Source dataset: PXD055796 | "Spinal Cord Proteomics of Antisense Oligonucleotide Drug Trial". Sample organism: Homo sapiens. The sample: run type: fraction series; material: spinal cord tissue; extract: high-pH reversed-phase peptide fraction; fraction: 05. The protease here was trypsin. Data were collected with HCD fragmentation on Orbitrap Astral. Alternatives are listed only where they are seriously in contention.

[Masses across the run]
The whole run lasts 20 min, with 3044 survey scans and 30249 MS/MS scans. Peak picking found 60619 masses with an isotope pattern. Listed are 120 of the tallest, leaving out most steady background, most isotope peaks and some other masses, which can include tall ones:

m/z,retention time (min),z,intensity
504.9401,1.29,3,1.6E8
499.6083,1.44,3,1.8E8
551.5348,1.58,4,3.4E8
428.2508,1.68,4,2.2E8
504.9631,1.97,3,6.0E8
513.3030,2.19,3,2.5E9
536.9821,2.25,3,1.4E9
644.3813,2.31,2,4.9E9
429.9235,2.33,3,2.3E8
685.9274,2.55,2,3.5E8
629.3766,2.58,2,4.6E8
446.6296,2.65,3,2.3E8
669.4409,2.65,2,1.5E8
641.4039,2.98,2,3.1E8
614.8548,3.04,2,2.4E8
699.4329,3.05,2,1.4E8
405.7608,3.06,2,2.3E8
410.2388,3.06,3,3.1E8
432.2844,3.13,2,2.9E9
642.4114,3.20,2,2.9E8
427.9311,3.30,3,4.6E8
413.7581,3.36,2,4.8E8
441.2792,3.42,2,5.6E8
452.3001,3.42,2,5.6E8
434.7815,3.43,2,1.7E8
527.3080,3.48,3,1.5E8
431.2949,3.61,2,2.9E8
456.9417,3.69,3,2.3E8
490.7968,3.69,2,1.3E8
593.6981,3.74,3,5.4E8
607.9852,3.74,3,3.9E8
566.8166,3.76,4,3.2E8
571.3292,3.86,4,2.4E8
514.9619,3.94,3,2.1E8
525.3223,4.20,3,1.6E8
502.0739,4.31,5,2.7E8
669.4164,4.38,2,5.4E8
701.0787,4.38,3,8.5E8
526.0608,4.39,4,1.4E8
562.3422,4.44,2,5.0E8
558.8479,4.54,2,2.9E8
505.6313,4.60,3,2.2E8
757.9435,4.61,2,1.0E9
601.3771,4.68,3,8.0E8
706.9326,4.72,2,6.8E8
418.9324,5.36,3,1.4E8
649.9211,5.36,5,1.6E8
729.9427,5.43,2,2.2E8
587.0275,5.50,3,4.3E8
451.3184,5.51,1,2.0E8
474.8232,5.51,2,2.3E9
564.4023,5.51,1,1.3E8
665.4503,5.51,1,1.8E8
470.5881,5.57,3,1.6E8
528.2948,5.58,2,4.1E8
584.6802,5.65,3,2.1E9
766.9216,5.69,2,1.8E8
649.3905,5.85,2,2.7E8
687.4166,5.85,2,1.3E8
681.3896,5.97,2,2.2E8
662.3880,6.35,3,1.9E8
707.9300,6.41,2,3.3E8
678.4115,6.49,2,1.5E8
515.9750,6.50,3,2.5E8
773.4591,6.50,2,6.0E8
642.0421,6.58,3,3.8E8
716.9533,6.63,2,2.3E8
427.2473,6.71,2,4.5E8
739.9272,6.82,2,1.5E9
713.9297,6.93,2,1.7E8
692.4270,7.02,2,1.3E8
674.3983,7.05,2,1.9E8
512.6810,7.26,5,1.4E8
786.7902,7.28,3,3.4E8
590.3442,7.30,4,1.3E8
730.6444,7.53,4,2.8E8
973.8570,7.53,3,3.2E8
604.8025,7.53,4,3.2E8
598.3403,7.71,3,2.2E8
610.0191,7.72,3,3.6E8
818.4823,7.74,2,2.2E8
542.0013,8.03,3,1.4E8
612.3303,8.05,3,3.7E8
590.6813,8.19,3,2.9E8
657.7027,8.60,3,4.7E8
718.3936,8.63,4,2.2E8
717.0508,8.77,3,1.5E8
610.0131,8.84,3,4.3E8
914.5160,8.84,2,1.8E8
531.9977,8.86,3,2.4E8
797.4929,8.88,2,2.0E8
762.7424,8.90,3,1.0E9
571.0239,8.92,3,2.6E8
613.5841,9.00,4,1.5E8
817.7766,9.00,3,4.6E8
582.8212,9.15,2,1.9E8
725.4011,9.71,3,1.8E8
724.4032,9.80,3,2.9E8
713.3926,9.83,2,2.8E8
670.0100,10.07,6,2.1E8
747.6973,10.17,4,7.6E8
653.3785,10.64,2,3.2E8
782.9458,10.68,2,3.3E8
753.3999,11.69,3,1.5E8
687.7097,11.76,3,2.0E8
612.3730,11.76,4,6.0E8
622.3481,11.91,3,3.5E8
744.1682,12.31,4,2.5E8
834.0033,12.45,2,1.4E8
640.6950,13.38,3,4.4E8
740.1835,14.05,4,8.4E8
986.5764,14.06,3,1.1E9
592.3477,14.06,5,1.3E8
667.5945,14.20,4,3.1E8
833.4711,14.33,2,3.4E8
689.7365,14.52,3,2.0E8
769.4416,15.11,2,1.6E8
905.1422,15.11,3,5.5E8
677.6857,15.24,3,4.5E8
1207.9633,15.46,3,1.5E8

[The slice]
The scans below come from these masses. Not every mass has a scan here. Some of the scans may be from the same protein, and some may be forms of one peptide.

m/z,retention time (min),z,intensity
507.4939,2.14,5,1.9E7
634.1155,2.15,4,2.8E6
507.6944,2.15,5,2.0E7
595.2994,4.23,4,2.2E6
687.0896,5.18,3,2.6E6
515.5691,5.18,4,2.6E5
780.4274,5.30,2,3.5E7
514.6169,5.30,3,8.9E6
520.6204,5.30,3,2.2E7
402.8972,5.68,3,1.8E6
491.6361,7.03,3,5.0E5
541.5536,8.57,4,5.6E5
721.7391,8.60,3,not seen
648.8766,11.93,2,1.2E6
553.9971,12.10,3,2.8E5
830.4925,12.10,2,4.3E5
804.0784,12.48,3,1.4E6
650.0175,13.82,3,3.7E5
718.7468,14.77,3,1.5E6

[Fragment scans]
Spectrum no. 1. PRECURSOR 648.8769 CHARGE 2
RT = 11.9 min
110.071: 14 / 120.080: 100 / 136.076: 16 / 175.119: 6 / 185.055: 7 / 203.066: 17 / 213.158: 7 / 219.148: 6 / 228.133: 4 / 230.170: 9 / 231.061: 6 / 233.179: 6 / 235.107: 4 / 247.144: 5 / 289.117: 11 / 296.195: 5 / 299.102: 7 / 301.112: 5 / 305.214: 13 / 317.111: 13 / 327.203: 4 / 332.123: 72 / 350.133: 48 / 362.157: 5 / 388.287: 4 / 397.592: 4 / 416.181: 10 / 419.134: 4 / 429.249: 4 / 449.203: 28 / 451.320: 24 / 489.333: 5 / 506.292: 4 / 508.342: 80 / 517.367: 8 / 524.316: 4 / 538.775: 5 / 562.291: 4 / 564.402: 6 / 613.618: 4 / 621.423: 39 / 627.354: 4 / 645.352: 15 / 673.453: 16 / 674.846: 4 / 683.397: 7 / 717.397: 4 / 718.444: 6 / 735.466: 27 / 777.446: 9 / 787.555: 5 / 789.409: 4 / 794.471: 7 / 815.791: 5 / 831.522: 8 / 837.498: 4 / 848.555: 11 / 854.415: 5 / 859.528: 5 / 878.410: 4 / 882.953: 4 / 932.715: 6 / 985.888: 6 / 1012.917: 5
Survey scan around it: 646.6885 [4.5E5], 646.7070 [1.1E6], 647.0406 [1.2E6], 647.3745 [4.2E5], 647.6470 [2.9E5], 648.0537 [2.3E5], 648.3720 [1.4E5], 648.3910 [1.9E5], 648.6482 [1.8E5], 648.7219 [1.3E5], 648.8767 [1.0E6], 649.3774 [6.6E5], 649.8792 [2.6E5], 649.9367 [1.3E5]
Explained peaks: none made
Peptide: unidentified

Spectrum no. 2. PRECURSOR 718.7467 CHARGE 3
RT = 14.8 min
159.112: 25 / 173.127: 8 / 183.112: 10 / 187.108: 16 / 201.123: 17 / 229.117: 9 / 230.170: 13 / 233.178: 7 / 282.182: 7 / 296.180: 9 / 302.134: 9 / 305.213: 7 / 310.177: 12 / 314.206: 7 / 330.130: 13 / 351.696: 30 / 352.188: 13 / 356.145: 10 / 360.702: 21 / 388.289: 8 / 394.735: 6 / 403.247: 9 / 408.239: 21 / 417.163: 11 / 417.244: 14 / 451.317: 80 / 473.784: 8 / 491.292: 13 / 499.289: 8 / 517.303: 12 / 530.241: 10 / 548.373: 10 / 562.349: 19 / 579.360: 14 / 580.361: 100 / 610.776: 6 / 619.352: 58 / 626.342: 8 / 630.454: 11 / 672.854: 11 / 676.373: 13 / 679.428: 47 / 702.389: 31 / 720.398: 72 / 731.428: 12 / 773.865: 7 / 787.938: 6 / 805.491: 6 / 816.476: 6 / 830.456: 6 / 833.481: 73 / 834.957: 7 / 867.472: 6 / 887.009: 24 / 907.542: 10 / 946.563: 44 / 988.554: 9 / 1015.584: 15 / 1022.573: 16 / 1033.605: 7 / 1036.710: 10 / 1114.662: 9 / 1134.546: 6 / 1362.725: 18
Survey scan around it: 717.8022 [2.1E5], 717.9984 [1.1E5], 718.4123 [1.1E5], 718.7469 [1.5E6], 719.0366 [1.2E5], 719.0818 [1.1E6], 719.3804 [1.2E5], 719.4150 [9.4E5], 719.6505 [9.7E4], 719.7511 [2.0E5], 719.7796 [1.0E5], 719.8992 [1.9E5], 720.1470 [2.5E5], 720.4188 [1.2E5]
Explained peaks: y1 +K[TMTpro] 451.317; y2 +E 580.361; y3 +V 679.428; y5 +DL 907.542; y6 +D 1022.573; b1 +[TMTpro]-W 491.292; b2 +Q 619.352; b3 +T 720.398; b4 +L 833.481; b5 +L 946.563; b6 +S 1033.605; b9 +VDD 1362.725; y2-H2O 562.349; b3-H2O 702.389; b6-H2O 1015.584; b7-H2O 1114.662; a4 805.491; internal SV-CO 159.112; internal LS-CO 173.127; internal LS-H2O 183.112; internal SV 187.108; internal LS 201.123; internal DL 229.117; internal SVD 302.134; internal LLS 314.206; internal VDD 330.130; internal SVDD 417.163; intact tag 305.213
Peptide: [TMTpro]-WQTLLSVDDLVEK[TMTpro]
P(correct): 99%

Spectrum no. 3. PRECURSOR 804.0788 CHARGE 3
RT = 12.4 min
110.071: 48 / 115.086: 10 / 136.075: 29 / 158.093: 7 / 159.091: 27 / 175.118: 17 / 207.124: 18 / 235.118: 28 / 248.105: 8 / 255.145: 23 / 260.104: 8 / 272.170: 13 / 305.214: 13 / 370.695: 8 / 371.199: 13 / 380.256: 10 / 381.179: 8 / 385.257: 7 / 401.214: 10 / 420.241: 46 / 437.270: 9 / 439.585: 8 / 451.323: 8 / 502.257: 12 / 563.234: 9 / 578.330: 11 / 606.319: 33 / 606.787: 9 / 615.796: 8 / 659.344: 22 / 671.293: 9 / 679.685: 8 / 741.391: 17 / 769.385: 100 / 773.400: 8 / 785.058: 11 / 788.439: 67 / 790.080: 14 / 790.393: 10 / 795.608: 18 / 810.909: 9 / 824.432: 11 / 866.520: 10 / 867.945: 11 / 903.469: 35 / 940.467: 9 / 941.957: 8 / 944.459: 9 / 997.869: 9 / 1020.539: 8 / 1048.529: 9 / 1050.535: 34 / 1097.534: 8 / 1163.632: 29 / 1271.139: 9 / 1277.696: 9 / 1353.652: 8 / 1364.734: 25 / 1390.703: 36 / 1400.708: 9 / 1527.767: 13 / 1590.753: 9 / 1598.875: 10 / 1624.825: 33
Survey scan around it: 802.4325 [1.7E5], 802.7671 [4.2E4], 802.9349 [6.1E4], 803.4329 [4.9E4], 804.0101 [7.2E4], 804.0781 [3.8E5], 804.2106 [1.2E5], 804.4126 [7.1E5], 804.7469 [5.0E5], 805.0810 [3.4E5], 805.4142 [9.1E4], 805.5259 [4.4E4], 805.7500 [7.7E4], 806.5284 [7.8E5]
Explained peaks: y1 +R 175.118; y2 +P 272.170; y3 +L 385.257; y7 788.439; y8 +D 903.469; y9 +F 1050.535; y10 +L 1163.632; b1 +[TMTpro]-D 420.241; b2 +W 606.319; b3 +Y 769.385; b5 2+ +PH 502.257; y1-NH3 158.093; y2-NH3 255.145; a2 578.330; a3 741.391; internal PH-CO 207.124; internal PH 235.118; H immonium 110.071; Y immonium 136.075; W immonium 159.091; intact tag 305.214
Peptide: [TMTpro]-DWYPHSRLFDQAFGLPR at M+1
P(correct): 90%

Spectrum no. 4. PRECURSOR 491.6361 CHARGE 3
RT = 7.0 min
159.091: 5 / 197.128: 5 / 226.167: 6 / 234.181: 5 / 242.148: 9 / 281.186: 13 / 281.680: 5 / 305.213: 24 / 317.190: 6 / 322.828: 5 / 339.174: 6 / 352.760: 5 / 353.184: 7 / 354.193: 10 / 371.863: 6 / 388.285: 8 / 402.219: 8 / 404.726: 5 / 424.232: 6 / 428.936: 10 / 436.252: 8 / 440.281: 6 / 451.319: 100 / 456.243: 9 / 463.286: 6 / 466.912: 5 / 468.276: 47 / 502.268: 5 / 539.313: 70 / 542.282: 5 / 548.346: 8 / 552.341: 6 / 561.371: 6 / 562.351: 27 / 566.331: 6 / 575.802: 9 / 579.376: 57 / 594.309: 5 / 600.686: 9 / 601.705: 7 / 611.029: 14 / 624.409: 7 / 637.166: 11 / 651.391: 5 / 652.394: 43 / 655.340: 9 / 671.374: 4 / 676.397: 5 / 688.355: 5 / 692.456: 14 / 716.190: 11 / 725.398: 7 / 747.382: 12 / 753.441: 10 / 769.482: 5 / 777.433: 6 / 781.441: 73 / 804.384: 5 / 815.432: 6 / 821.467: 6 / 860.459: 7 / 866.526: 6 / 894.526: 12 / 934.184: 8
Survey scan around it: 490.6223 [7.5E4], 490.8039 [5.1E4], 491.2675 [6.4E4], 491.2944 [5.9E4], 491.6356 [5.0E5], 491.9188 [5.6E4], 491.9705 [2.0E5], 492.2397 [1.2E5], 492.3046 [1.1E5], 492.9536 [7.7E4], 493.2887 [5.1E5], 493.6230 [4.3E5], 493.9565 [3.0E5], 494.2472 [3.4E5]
Explained peaks: y1 +K[TMTpro] 451.319; y1 2+ 226.167; y2 +Q 579.376; y3 +L 692.456; b1 +[TMTpro]-Y 468.276; b2 +A 539.313; b3 +L 652.394; b4 +E 781.441; b5 +L 894.526; y2-NH3 562.351; y2-NH3 2+ 281.680; a1 440.281; a3 624.409; a4 753.441; a5 866.526; internal LQ 242.148; intact tag 305.213
Peptide: [TMTpro]-YALELQK[TMTpro]
P(correct): 98%

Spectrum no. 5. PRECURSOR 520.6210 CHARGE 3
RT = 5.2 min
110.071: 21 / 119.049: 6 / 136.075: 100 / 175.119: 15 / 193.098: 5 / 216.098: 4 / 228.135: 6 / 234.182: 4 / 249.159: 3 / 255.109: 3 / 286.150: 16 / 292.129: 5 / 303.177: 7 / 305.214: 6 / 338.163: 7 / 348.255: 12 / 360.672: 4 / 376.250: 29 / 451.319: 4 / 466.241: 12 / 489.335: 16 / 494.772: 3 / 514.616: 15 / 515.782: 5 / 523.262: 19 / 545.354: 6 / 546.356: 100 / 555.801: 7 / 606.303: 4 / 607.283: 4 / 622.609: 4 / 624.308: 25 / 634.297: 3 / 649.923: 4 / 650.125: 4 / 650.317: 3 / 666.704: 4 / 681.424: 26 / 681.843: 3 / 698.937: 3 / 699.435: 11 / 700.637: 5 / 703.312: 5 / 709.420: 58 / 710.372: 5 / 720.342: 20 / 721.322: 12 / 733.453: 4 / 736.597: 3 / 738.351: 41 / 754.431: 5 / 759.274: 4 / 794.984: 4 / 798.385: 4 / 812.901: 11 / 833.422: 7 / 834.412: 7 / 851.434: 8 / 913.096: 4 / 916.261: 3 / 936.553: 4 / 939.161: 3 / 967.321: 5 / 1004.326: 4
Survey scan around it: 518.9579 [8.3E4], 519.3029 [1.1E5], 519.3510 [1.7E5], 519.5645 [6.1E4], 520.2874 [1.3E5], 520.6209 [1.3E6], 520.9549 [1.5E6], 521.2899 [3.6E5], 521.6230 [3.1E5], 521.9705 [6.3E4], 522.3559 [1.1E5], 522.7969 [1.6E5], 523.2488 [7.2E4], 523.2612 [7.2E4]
Explained peaks: y1 +R 175.119; y2 +Q 303.177; y3 +Y 466.241; y4 +G 523.262; y5 +T 624.308; y6 +N 738.351; y7 +L 851.434; b1 +[TMTpro]-A 376.250; b2 +I 489.335; b3 +G 546.356; b4 +Y 709.420; b6 +LN 936.553; y2-NH3 286.150; y5-H2O 606.303; y5-NH3 607.283; y6-H2O 720.342; y6-NH3 721.322; y6-H2O 2+ 360.672; y7-H2O 833.422; y7-NH3 834.412; a1 348.255; a4 681.424; precursor-H2O 3+ 514.616; internal NT 216.098; internal LN 228.135; internal YQ 292.129; Y immonium 136.075; intact tag 305.214
Peptide: [TMTpro]-AIGYLNTGYQR
P(correct): 99%

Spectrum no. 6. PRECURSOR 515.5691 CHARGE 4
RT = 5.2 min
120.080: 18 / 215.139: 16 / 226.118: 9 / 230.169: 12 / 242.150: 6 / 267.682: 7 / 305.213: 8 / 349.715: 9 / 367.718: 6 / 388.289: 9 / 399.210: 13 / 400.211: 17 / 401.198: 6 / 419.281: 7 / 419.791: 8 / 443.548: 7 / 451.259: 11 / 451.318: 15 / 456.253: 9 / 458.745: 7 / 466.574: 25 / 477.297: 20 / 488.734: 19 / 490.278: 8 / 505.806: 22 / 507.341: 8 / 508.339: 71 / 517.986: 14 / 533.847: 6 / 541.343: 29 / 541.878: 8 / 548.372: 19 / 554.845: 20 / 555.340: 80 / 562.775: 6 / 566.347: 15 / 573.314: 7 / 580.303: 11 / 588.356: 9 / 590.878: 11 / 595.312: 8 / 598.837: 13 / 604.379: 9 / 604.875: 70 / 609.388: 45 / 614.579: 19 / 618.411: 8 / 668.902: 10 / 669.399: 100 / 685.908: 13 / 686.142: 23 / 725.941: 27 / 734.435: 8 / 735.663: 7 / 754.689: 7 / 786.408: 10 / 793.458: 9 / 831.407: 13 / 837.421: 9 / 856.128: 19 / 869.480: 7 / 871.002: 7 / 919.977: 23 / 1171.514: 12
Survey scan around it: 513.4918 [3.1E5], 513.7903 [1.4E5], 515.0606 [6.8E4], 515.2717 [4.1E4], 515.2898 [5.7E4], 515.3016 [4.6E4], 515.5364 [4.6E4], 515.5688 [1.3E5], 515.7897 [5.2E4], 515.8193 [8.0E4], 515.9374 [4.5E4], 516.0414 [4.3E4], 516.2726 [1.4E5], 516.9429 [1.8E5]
Explained peaks: y1 +K[TMTpro] 451.318; y2 +G 508.339; y3 +T 609.388; b2 2+ +[TMTpro]-TK[TMTpro] 419.791; b3 2+ +D 477.297; b4 2+ +G 505.806; b5 2+ +V 555.340; b6 2+ +V 604.875; b7 2+ +E 669.399; b8 2+ +I 725.941; internal IT 215.139; internal EITG 401.198; intact tag 305.213
Peptide: [TMTpro]-TK[TMTpro]DGVVEITGK[TMTpro]
P(correct): 99%

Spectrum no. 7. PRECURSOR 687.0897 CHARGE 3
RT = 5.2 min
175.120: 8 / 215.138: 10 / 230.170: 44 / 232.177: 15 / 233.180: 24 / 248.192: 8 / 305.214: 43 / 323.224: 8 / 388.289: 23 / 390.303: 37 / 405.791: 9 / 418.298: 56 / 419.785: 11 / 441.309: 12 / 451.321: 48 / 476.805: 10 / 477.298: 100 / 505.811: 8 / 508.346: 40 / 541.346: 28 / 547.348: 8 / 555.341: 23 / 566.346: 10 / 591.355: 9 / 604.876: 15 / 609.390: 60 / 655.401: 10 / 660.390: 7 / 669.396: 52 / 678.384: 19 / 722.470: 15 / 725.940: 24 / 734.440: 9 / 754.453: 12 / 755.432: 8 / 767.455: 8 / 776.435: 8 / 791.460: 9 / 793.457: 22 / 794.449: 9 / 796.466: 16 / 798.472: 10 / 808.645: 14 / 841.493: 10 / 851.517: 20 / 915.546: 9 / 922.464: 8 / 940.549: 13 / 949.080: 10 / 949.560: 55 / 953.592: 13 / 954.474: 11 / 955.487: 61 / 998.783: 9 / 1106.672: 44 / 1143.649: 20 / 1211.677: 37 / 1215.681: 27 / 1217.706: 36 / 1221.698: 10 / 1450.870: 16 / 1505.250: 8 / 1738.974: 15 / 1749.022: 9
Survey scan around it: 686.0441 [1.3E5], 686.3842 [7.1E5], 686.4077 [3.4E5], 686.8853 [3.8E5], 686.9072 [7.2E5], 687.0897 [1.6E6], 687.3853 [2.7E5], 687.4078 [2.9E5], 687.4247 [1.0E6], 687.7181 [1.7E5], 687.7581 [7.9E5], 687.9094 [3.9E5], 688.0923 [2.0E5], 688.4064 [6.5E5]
The same neutral mass as scan 6, in a different charge state and at about the same time. Recurring here: scan 6's b4 2+, b5 2+, b6 2+, b7 2+, b8 2+, y1, y2 and y3.
Explained peaks: y1 +K[TMTpro] 451.321; y2 +G 508.346; y3 +T 609.390; y4 +I 722.470; y5 +E 851.517; y8 +GVV 1106.672; y9 +D 1221.698; b2 2+ +[TMTpro]-TK[TMTpro] 419.785; b3 +D 953.592; b3 2+ 477.298; b4 2+ +G 505.811; b5 2+ +V 555.341; b6 2+ +V 604.876; b7 2+ +E 669.396; b8 +I 1450.870; b8 2+ 725.940; b7-H2O 2+ 660.390; b9-H2O 2+ 767.455; b10-NH3 2+ 796.466; intact tag 305.214
Peptide: [TMTpro]-TK[TMTpro]DGVVEITGK[TMTpro]
P(correct): 99%

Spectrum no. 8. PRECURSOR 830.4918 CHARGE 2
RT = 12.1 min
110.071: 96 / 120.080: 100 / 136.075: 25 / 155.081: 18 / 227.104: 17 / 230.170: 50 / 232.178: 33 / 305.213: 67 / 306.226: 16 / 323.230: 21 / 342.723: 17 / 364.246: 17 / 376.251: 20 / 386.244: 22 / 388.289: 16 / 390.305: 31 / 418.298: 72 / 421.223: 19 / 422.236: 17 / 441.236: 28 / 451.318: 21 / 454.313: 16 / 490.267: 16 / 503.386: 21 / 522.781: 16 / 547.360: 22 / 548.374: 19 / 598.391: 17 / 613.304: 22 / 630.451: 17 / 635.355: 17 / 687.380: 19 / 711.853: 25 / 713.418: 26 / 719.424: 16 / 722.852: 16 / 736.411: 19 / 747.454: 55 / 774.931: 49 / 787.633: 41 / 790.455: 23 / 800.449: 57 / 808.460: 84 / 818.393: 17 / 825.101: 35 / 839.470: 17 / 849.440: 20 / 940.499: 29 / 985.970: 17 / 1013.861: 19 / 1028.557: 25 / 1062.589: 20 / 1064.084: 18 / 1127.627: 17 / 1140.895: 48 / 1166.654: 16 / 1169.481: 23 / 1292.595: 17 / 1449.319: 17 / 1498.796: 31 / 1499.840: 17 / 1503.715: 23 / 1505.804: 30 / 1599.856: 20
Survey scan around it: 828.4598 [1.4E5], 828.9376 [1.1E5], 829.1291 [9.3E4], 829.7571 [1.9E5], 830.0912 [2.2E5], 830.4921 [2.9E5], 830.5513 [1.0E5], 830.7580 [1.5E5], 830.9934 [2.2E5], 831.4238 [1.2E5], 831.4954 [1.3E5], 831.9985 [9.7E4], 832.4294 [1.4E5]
Explained peaks: y1 +K[TMTpro] 451.318; y2 +F 598.391; y3 +D 713.418; y4 +S 800.449; y6 +DI 1028.557; b1 +[TMTpro]-L 418.298; b4 +ITD 747.454; b7 +ISD 1062.589; a1 390.305; a2 503.386; F immonium 120.080; intact tag 305.213
Peptide: [TMTpro]-LITDISDFK[TMTpro]
P(correct): 99%

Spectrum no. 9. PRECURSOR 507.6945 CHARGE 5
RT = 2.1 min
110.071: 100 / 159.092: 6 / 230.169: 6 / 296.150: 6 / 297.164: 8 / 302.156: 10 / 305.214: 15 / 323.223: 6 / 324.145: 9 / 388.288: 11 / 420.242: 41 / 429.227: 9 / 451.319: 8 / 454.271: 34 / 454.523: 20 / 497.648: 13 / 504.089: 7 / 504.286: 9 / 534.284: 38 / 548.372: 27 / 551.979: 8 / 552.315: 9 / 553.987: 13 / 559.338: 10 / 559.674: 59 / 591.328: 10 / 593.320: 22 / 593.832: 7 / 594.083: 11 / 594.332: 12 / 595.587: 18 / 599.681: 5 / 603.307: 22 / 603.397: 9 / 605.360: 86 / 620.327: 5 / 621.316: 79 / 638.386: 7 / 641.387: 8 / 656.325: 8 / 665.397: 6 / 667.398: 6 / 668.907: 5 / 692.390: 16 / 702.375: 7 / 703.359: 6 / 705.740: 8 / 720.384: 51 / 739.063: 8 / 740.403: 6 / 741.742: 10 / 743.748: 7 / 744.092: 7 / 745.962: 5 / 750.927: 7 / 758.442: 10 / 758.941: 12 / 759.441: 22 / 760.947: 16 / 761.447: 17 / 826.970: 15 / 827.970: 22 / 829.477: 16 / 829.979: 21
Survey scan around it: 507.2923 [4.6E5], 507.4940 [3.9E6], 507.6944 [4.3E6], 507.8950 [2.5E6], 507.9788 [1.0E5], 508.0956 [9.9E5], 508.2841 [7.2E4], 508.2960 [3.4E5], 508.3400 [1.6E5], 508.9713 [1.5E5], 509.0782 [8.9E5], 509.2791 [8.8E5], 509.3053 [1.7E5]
Explained peaks: y1 +K[TMTpro] 451.319; y2 +P 548.372; y5 2+ +PQK[TMTpro] 603.397; y7 2+ +ER 745.962; y7 3+ 497.648; y8 3+ +W 559.674; y9 3+ +H 605.360; y10 3+ +V 638.386; y11 3+ +S 667.398; b1 +[TMTpro]-D 420.242; b2 +N 534.284; b3 +S 621.316; b4 +V 720.384; b5 2+ +H 429.227; b3-H2O 603.307; b4-H2O 702.375; b4-NH3 703.359; b8-NH3 2+ 656.325; a3 593.320; a4 692.390; precursor-NH3 5+ 504.089; internal HW-CO 296.150; internal HW 324.145; H immonium 110.071; W immonium 159.092; intact tag 305.214; precursor-NH3 5+ isotope 504.286
Peptide: [TMTpro]-DNSVHWERPQK[TMTpro]PK[TMTpro] at M+1
P(correct): 99%

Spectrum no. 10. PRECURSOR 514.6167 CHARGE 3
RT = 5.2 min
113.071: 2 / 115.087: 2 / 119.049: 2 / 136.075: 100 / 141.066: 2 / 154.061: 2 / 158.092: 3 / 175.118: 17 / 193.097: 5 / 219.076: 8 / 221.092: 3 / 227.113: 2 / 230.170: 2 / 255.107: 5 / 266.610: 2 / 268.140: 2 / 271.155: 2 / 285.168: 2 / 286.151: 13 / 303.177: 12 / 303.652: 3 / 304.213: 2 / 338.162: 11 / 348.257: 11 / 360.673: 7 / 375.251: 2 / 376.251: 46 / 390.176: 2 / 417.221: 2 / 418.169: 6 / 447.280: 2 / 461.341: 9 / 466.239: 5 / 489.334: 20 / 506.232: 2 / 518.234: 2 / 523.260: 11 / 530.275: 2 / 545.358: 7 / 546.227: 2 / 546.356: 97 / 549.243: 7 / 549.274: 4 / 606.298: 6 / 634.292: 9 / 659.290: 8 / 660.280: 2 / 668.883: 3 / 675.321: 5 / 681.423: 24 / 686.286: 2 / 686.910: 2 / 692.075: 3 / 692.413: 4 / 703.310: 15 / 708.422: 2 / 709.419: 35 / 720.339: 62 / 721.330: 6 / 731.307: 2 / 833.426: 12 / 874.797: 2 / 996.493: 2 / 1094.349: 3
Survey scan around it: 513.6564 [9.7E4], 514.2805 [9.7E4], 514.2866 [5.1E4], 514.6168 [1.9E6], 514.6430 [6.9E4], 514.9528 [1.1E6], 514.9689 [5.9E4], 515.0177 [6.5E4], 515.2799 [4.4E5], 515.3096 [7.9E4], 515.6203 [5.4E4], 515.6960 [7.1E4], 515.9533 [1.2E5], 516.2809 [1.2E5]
Compared with scan 5, the neutral mass is about 18.01 Da lighter. Shared peaks include scan 5's b1, b2, b3, b4, y1, y2, y3 and y4. Moved by the same mass: that scan's y5 to 606.298, y6 to 720.339, y7 to 833.426.
Explained peaks: y1 +R 175.118; y2 +Q 303.177; y3 +Y 466.239; y4 +G 523.260; y5 +T[Dehydrated] 606.298; y5 2+ 303.652; y6 +N 720.339; y6 2+ 360.673; y7 +L 833.426; y7 2+ 417.221; y8 +Y 996.493; b1 +[TMTpro]-A 376.251; b2 +I 489.334; b3 +G 546.356; b4 +Y 709.419; y1-NH3 158.092; y2-H2O 285.168; y2-NH3 286.151; y4-NH3 506.232; y6-NH3 703.310; a1 348.257; a2 461.341; a4 681.423; internal T[Dehydrated]G-CO 113.071; internal T[Dehydrated]G 141.066; internal GY-CO 193.097; internal GY 221.092; internal NT[Dehydrated]G 255.107; internal NT[Dehydrated]GY 418.169; Y immonium 136.075
Peptide: [TMTpro]-AIGYLNT[Dehydrated]GYQR
P(correct): 90%

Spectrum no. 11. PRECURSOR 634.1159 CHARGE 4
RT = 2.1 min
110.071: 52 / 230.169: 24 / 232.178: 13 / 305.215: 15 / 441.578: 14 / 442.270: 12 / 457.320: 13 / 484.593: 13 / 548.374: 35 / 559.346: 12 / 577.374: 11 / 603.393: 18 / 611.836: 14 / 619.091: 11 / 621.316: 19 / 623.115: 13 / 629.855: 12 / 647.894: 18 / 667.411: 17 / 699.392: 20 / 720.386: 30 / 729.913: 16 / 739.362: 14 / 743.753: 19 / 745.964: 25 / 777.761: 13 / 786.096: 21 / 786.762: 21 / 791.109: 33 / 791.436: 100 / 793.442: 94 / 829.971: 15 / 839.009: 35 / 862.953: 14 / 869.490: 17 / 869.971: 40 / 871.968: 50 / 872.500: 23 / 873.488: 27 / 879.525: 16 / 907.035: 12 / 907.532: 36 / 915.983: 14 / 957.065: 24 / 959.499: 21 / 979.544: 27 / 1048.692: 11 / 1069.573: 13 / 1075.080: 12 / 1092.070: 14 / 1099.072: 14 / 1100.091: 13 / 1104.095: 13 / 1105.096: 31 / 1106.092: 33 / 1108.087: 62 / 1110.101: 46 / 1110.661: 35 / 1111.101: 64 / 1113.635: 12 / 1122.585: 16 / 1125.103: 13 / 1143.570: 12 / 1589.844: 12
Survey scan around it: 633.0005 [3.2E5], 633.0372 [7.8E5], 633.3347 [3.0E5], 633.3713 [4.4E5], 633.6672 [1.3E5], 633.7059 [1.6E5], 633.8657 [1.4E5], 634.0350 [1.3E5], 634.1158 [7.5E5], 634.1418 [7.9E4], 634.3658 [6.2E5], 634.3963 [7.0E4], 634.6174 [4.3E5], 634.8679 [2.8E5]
Explained peaks: y2 +PK[TMTpro] 548.374; y5 2+ +PQK[TMTpro] 603.393; y7 2+ +ER 745.964; y8 2+ +W 839.009; y9 2+ +H 907.532; y10 2+ +V 957.065; b3 +[TMTpro]-DNS 621.316; b4 +V 720.386; precursor-NH3 4+ 629.855; H immonium 110.071; intact tag 305.215
Peptide: [TMTpro]-DNSVHWERPQK[TMTpro]PK[TMTpro]
P(correct): 99%

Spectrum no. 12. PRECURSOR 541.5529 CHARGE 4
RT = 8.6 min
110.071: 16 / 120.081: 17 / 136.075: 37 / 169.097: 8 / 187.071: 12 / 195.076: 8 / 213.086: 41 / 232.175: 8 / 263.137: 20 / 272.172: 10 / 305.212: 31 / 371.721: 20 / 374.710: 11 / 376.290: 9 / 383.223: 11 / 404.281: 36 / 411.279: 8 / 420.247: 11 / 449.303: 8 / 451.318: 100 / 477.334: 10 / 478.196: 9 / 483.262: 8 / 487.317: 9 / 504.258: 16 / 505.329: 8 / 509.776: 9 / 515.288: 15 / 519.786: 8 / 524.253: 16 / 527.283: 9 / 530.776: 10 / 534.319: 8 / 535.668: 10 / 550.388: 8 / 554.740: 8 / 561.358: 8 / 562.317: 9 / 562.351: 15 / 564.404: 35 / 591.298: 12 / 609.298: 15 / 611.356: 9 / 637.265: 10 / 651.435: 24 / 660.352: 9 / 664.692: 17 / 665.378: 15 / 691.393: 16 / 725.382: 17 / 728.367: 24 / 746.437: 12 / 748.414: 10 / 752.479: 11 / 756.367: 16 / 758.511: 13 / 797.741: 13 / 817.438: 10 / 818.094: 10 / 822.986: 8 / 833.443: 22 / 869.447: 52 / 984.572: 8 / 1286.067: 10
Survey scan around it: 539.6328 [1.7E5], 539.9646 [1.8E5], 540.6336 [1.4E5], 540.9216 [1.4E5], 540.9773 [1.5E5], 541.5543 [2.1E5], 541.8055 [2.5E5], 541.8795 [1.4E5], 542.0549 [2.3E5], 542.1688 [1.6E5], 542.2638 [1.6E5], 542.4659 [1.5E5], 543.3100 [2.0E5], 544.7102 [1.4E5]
Explained peaks: y1 +K[TMTpro] 451.318; y2 +L 564.404; y3 +S 651.435; y4 +T 752.479; b1 +[TMTpro]-V 404.281; b2 +T 505.329; b3 +G 562.351; b4 +E 691.393; b5 +G 748.414; b2-H2O 487.317; a1 376.290; a2 477.334; Y immonium 136.075; intact tag 305.212
Peptide: [TMTpro]-VTGEGC[Carbamidomethyl]VYLQTSLK[TMTpro]
P(correct): 99%

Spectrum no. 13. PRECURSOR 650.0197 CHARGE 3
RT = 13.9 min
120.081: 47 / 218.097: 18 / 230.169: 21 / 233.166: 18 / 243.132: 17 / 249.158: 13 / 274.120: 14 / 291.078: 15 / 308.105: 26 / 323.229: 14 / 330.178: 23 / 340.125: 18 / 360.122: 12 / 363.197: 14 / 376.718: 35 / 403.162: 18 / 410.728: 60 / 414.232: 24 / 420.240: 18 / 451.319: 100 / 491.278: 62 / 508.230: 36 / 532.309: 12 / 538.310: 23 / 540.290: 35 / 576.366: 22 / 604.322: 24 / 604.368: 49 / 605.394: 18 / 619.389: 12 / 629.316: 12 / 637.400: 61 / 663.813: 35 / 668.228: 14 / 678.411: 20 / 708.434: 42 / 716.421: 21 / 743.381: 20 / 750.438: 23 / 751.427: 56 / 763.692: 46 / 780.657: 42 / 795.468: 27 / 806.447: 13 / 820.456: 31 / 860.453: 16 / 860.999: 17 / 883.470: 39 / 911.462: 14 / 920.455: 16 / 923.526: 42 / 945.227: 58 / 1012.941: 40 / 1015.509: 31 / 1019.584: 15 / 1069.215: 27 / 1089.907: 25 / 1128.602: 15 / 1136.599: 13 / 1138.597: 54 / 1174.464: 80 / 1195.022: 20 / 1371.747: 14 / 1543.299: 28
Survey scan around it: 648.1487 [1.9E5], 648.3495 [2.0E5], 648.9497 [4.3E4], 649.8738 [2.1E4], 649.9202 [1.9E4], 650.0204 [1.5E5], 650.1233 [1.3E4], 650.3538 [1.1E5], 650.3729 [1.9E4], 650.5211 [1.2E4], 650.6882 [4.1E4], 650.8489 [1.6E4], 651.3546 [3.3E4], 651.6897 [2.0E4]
Explained peaks: y1 +K[TMTpro] 451.319; y2 +W 637.400; y3 +A 708.434; y4 +S 795.468; b1 +[TMTpro]-N[Deamidated] 420.240; b2 +A 491.278; b3 +L 604.368; b4 +F 751.427; b5 +C[Carbamidomethyl] 911.462; y2-H2O 619.389; y6-H2O 1019.584; a3 576.366; a5 883.470; internal C[Carbamidomethyl]LE 403.162; F immonium 120.081
Peptide: [TMTpro]-N[Deamidated]ALFC[Carbamidomethyl]LESAWK[TMTpro]
P(correct): 99%

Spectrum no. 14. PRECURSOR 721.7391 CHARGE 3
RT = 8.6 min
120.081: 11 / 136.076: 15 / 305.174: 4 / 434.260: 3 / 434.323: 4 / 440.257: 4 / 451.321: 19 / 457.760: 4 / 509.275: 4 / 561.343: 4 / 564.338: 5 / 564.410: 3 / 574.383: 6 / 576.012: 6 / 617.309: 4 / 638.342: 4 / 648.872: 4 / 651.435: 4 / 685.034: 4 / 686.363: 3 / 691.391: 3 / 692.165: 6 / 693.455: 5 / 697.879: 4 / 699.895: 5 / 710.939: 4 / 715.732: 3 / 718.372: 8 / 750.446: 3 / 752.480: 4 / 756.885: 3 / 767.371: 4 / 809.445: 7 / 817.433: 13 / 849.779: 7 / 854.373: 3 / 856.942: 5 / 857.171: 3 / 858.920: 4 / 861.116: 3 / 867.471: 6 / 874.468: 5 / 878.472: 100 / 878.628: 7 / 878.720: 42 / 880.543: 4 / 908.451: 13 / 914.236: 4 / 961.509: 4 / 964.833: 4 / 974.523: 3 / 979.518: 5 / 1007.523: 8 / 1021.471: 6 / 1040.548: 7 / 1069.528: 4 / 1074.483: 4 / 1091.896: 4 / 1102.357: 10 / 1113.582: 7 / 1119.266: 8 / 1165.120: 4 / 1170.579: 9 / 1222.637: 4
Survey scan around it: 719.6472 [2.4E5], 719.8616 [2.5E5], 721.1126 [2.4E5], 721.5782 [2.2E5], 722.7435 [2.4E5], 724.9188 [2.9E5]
Same neutral mass as scan 12, in a different charge state and at about the same time. Shared peaks include scan 12's b4, y1, y2, y3 and y4.
Explained peaks: y1 +K[TMTpro] 451.321; y2 +L 564.410; y3 +S 651.435; y4 +T 752.480; y5 +Q 880.543; b4 691.391; b6 +GC[Carbamidomethyl] 908.451; b7 +V 1007.523; b8 +Y 1170.579; y9-NH3 2+ 699.895; a7 979.518; precursor-H2O 3+ 715.732; Y immonium 136.076
Peptide: [TMTpro]-VTGEGC[Carbamidomethyl]VYLQTSLK[TMTpro]
P(correct): 99%

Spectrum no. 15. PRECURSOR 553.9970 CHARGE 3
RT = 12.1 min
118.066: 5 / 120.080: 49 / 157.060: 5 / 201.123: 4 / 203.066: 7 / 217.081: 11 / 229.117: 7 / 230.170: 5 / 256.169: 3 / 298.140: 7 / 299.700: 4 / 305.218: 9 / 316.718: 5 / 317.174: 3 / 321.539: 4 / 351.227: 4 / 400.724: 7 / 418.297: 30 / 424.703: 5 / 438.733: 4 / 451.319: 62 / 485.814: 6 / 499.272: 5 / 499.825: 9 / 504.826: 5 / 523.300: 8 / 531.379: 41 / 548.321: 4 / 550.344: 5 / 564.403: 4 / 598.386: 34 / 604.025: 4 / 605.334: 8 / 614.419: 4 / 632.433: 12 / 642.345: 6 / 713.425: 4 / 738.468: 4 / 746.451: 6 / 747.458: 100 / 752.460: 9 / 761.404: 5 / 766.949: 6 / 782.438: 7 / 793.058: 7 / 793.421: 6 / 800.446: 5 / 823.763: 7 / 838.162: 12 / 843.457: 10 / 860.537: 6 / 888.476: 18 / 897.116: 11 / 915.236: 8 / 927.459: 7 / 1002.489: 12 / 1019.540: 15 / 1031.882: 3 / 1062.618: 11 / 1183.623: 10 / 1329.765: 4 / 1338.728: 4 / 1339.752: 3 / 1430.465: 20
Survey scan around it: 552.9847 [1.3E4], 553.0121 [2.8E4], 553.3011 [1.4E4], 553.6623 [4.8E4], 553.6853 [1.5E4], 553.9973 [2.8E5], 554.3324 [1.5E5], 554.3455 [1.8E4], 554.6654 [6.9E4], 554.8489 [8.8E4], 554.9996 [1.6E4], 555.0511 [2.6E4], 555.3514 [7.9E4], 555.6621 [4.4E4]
The same neutral mass as scan 8, at another charge and at about the same time. The peaks in common include that scan's b1, b4, y1, y2, y3 and y4.
Explained peaks: y1 +K[TMTpro] 451.319; y2 +F 598.386; y2 2+ 299.700; y3 +D 713.425; y4 +S 800.446; y4 2+ 400.724; b1 +[TMTpro]-L 418.297; b2 +I 531.379; b3 +T 632.433; b4 +D 747.458; b5 +I 860.537; b7 +SD 1062.618; y4-H2O 782.438; b3-H2O 614.419; precursor-NH3 3+ 548.321; internal IS 201.123; internal SD 203.066; internal TD 217.081; internal DI 229.117; F immonium 120.080
Peptide: [TMTpro]-LITDISDFK[TMTpro]
P(correct): 99%

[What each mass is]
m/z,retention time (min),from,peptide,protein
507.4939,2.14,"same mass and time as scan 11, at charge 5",[TMTpro]-DNSVHWERPQK[TMTpro]PK[TMTpro],A2M
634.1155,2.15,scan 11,[TMTpro]-DNSVHWERPQK[TMTpro]PK[TMTpro],A2M
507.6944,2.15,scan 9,[TMTpro]-DNSVHWERPQK[TMTpro]PK[TMTpro] at M+1,A2M
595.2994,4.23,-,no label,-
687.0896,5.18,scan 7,[TMTpro]-TK[TMTpro]DGVVEITGK[TMTpro],HSPB1
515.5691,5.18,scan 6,[TMTpro]-TK[TMTpro]DGVVEITGK[TMTpro],HSPB1
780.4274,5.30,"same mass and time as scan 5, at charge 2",[TMTpro]-AIGYLNTGYQR,A2M
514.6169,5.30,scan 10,[TMTpro]-AIGYLNT[Dehydrated]GYQR,A2M
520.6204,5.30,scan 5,[TMTpro]-AIGYLNTGYQR,A2M
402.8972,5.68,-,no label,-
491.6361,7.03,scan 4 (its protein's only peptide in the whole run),[TMTpro]-YALELQK[TMTpro],ALPL (rests on one peptide)
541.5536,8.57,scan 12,[TMTpro]-VTGEGC[Carbamidomethyl]VYLQTSLK[TMTpro],A2M
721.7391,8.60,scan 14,[TMTpro]-VTGEGC[Carbamidomethyl]VYLQTSLK[TMTpro],A2M
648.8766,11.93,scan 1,no label,-
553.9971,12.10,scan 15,[TMTpro]-LITDISDFK[TMTpro],KYAT1
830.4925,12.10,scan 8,[TMTpro]-LITDISDFK[TMTpro],KYAT1
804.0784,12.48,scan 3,[TMTpro]-DWYPHSRLFDQAFGLPR at M+1,HSPB1
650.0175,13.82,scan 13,[TMTpro]-N[Deamidated]ALFC[Carbamidomethyl]LESAWK[TMTpro],A2M
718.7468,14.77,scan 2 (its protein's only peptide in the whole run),[TMTpro]-WQTLLSVDDLVEK[TMTpro],GNS (rests on one peptide)

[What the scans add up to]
- Scans 3, 6 and 7: 2 peptides of Heat shock protein beta-1 (HSPB1, P04792). These scans cover residues 21-37 and 113-123 of its 205 residues.
- Scans 5, 9, 10, 11, 12, 13 and 14: 4 peptides of Alpha-2-macroglobulin (A2M, P01023). These scans cover residues 1004-1014, 1123-1133, 1178-1190 and 1316-1329 of its 1474 residues.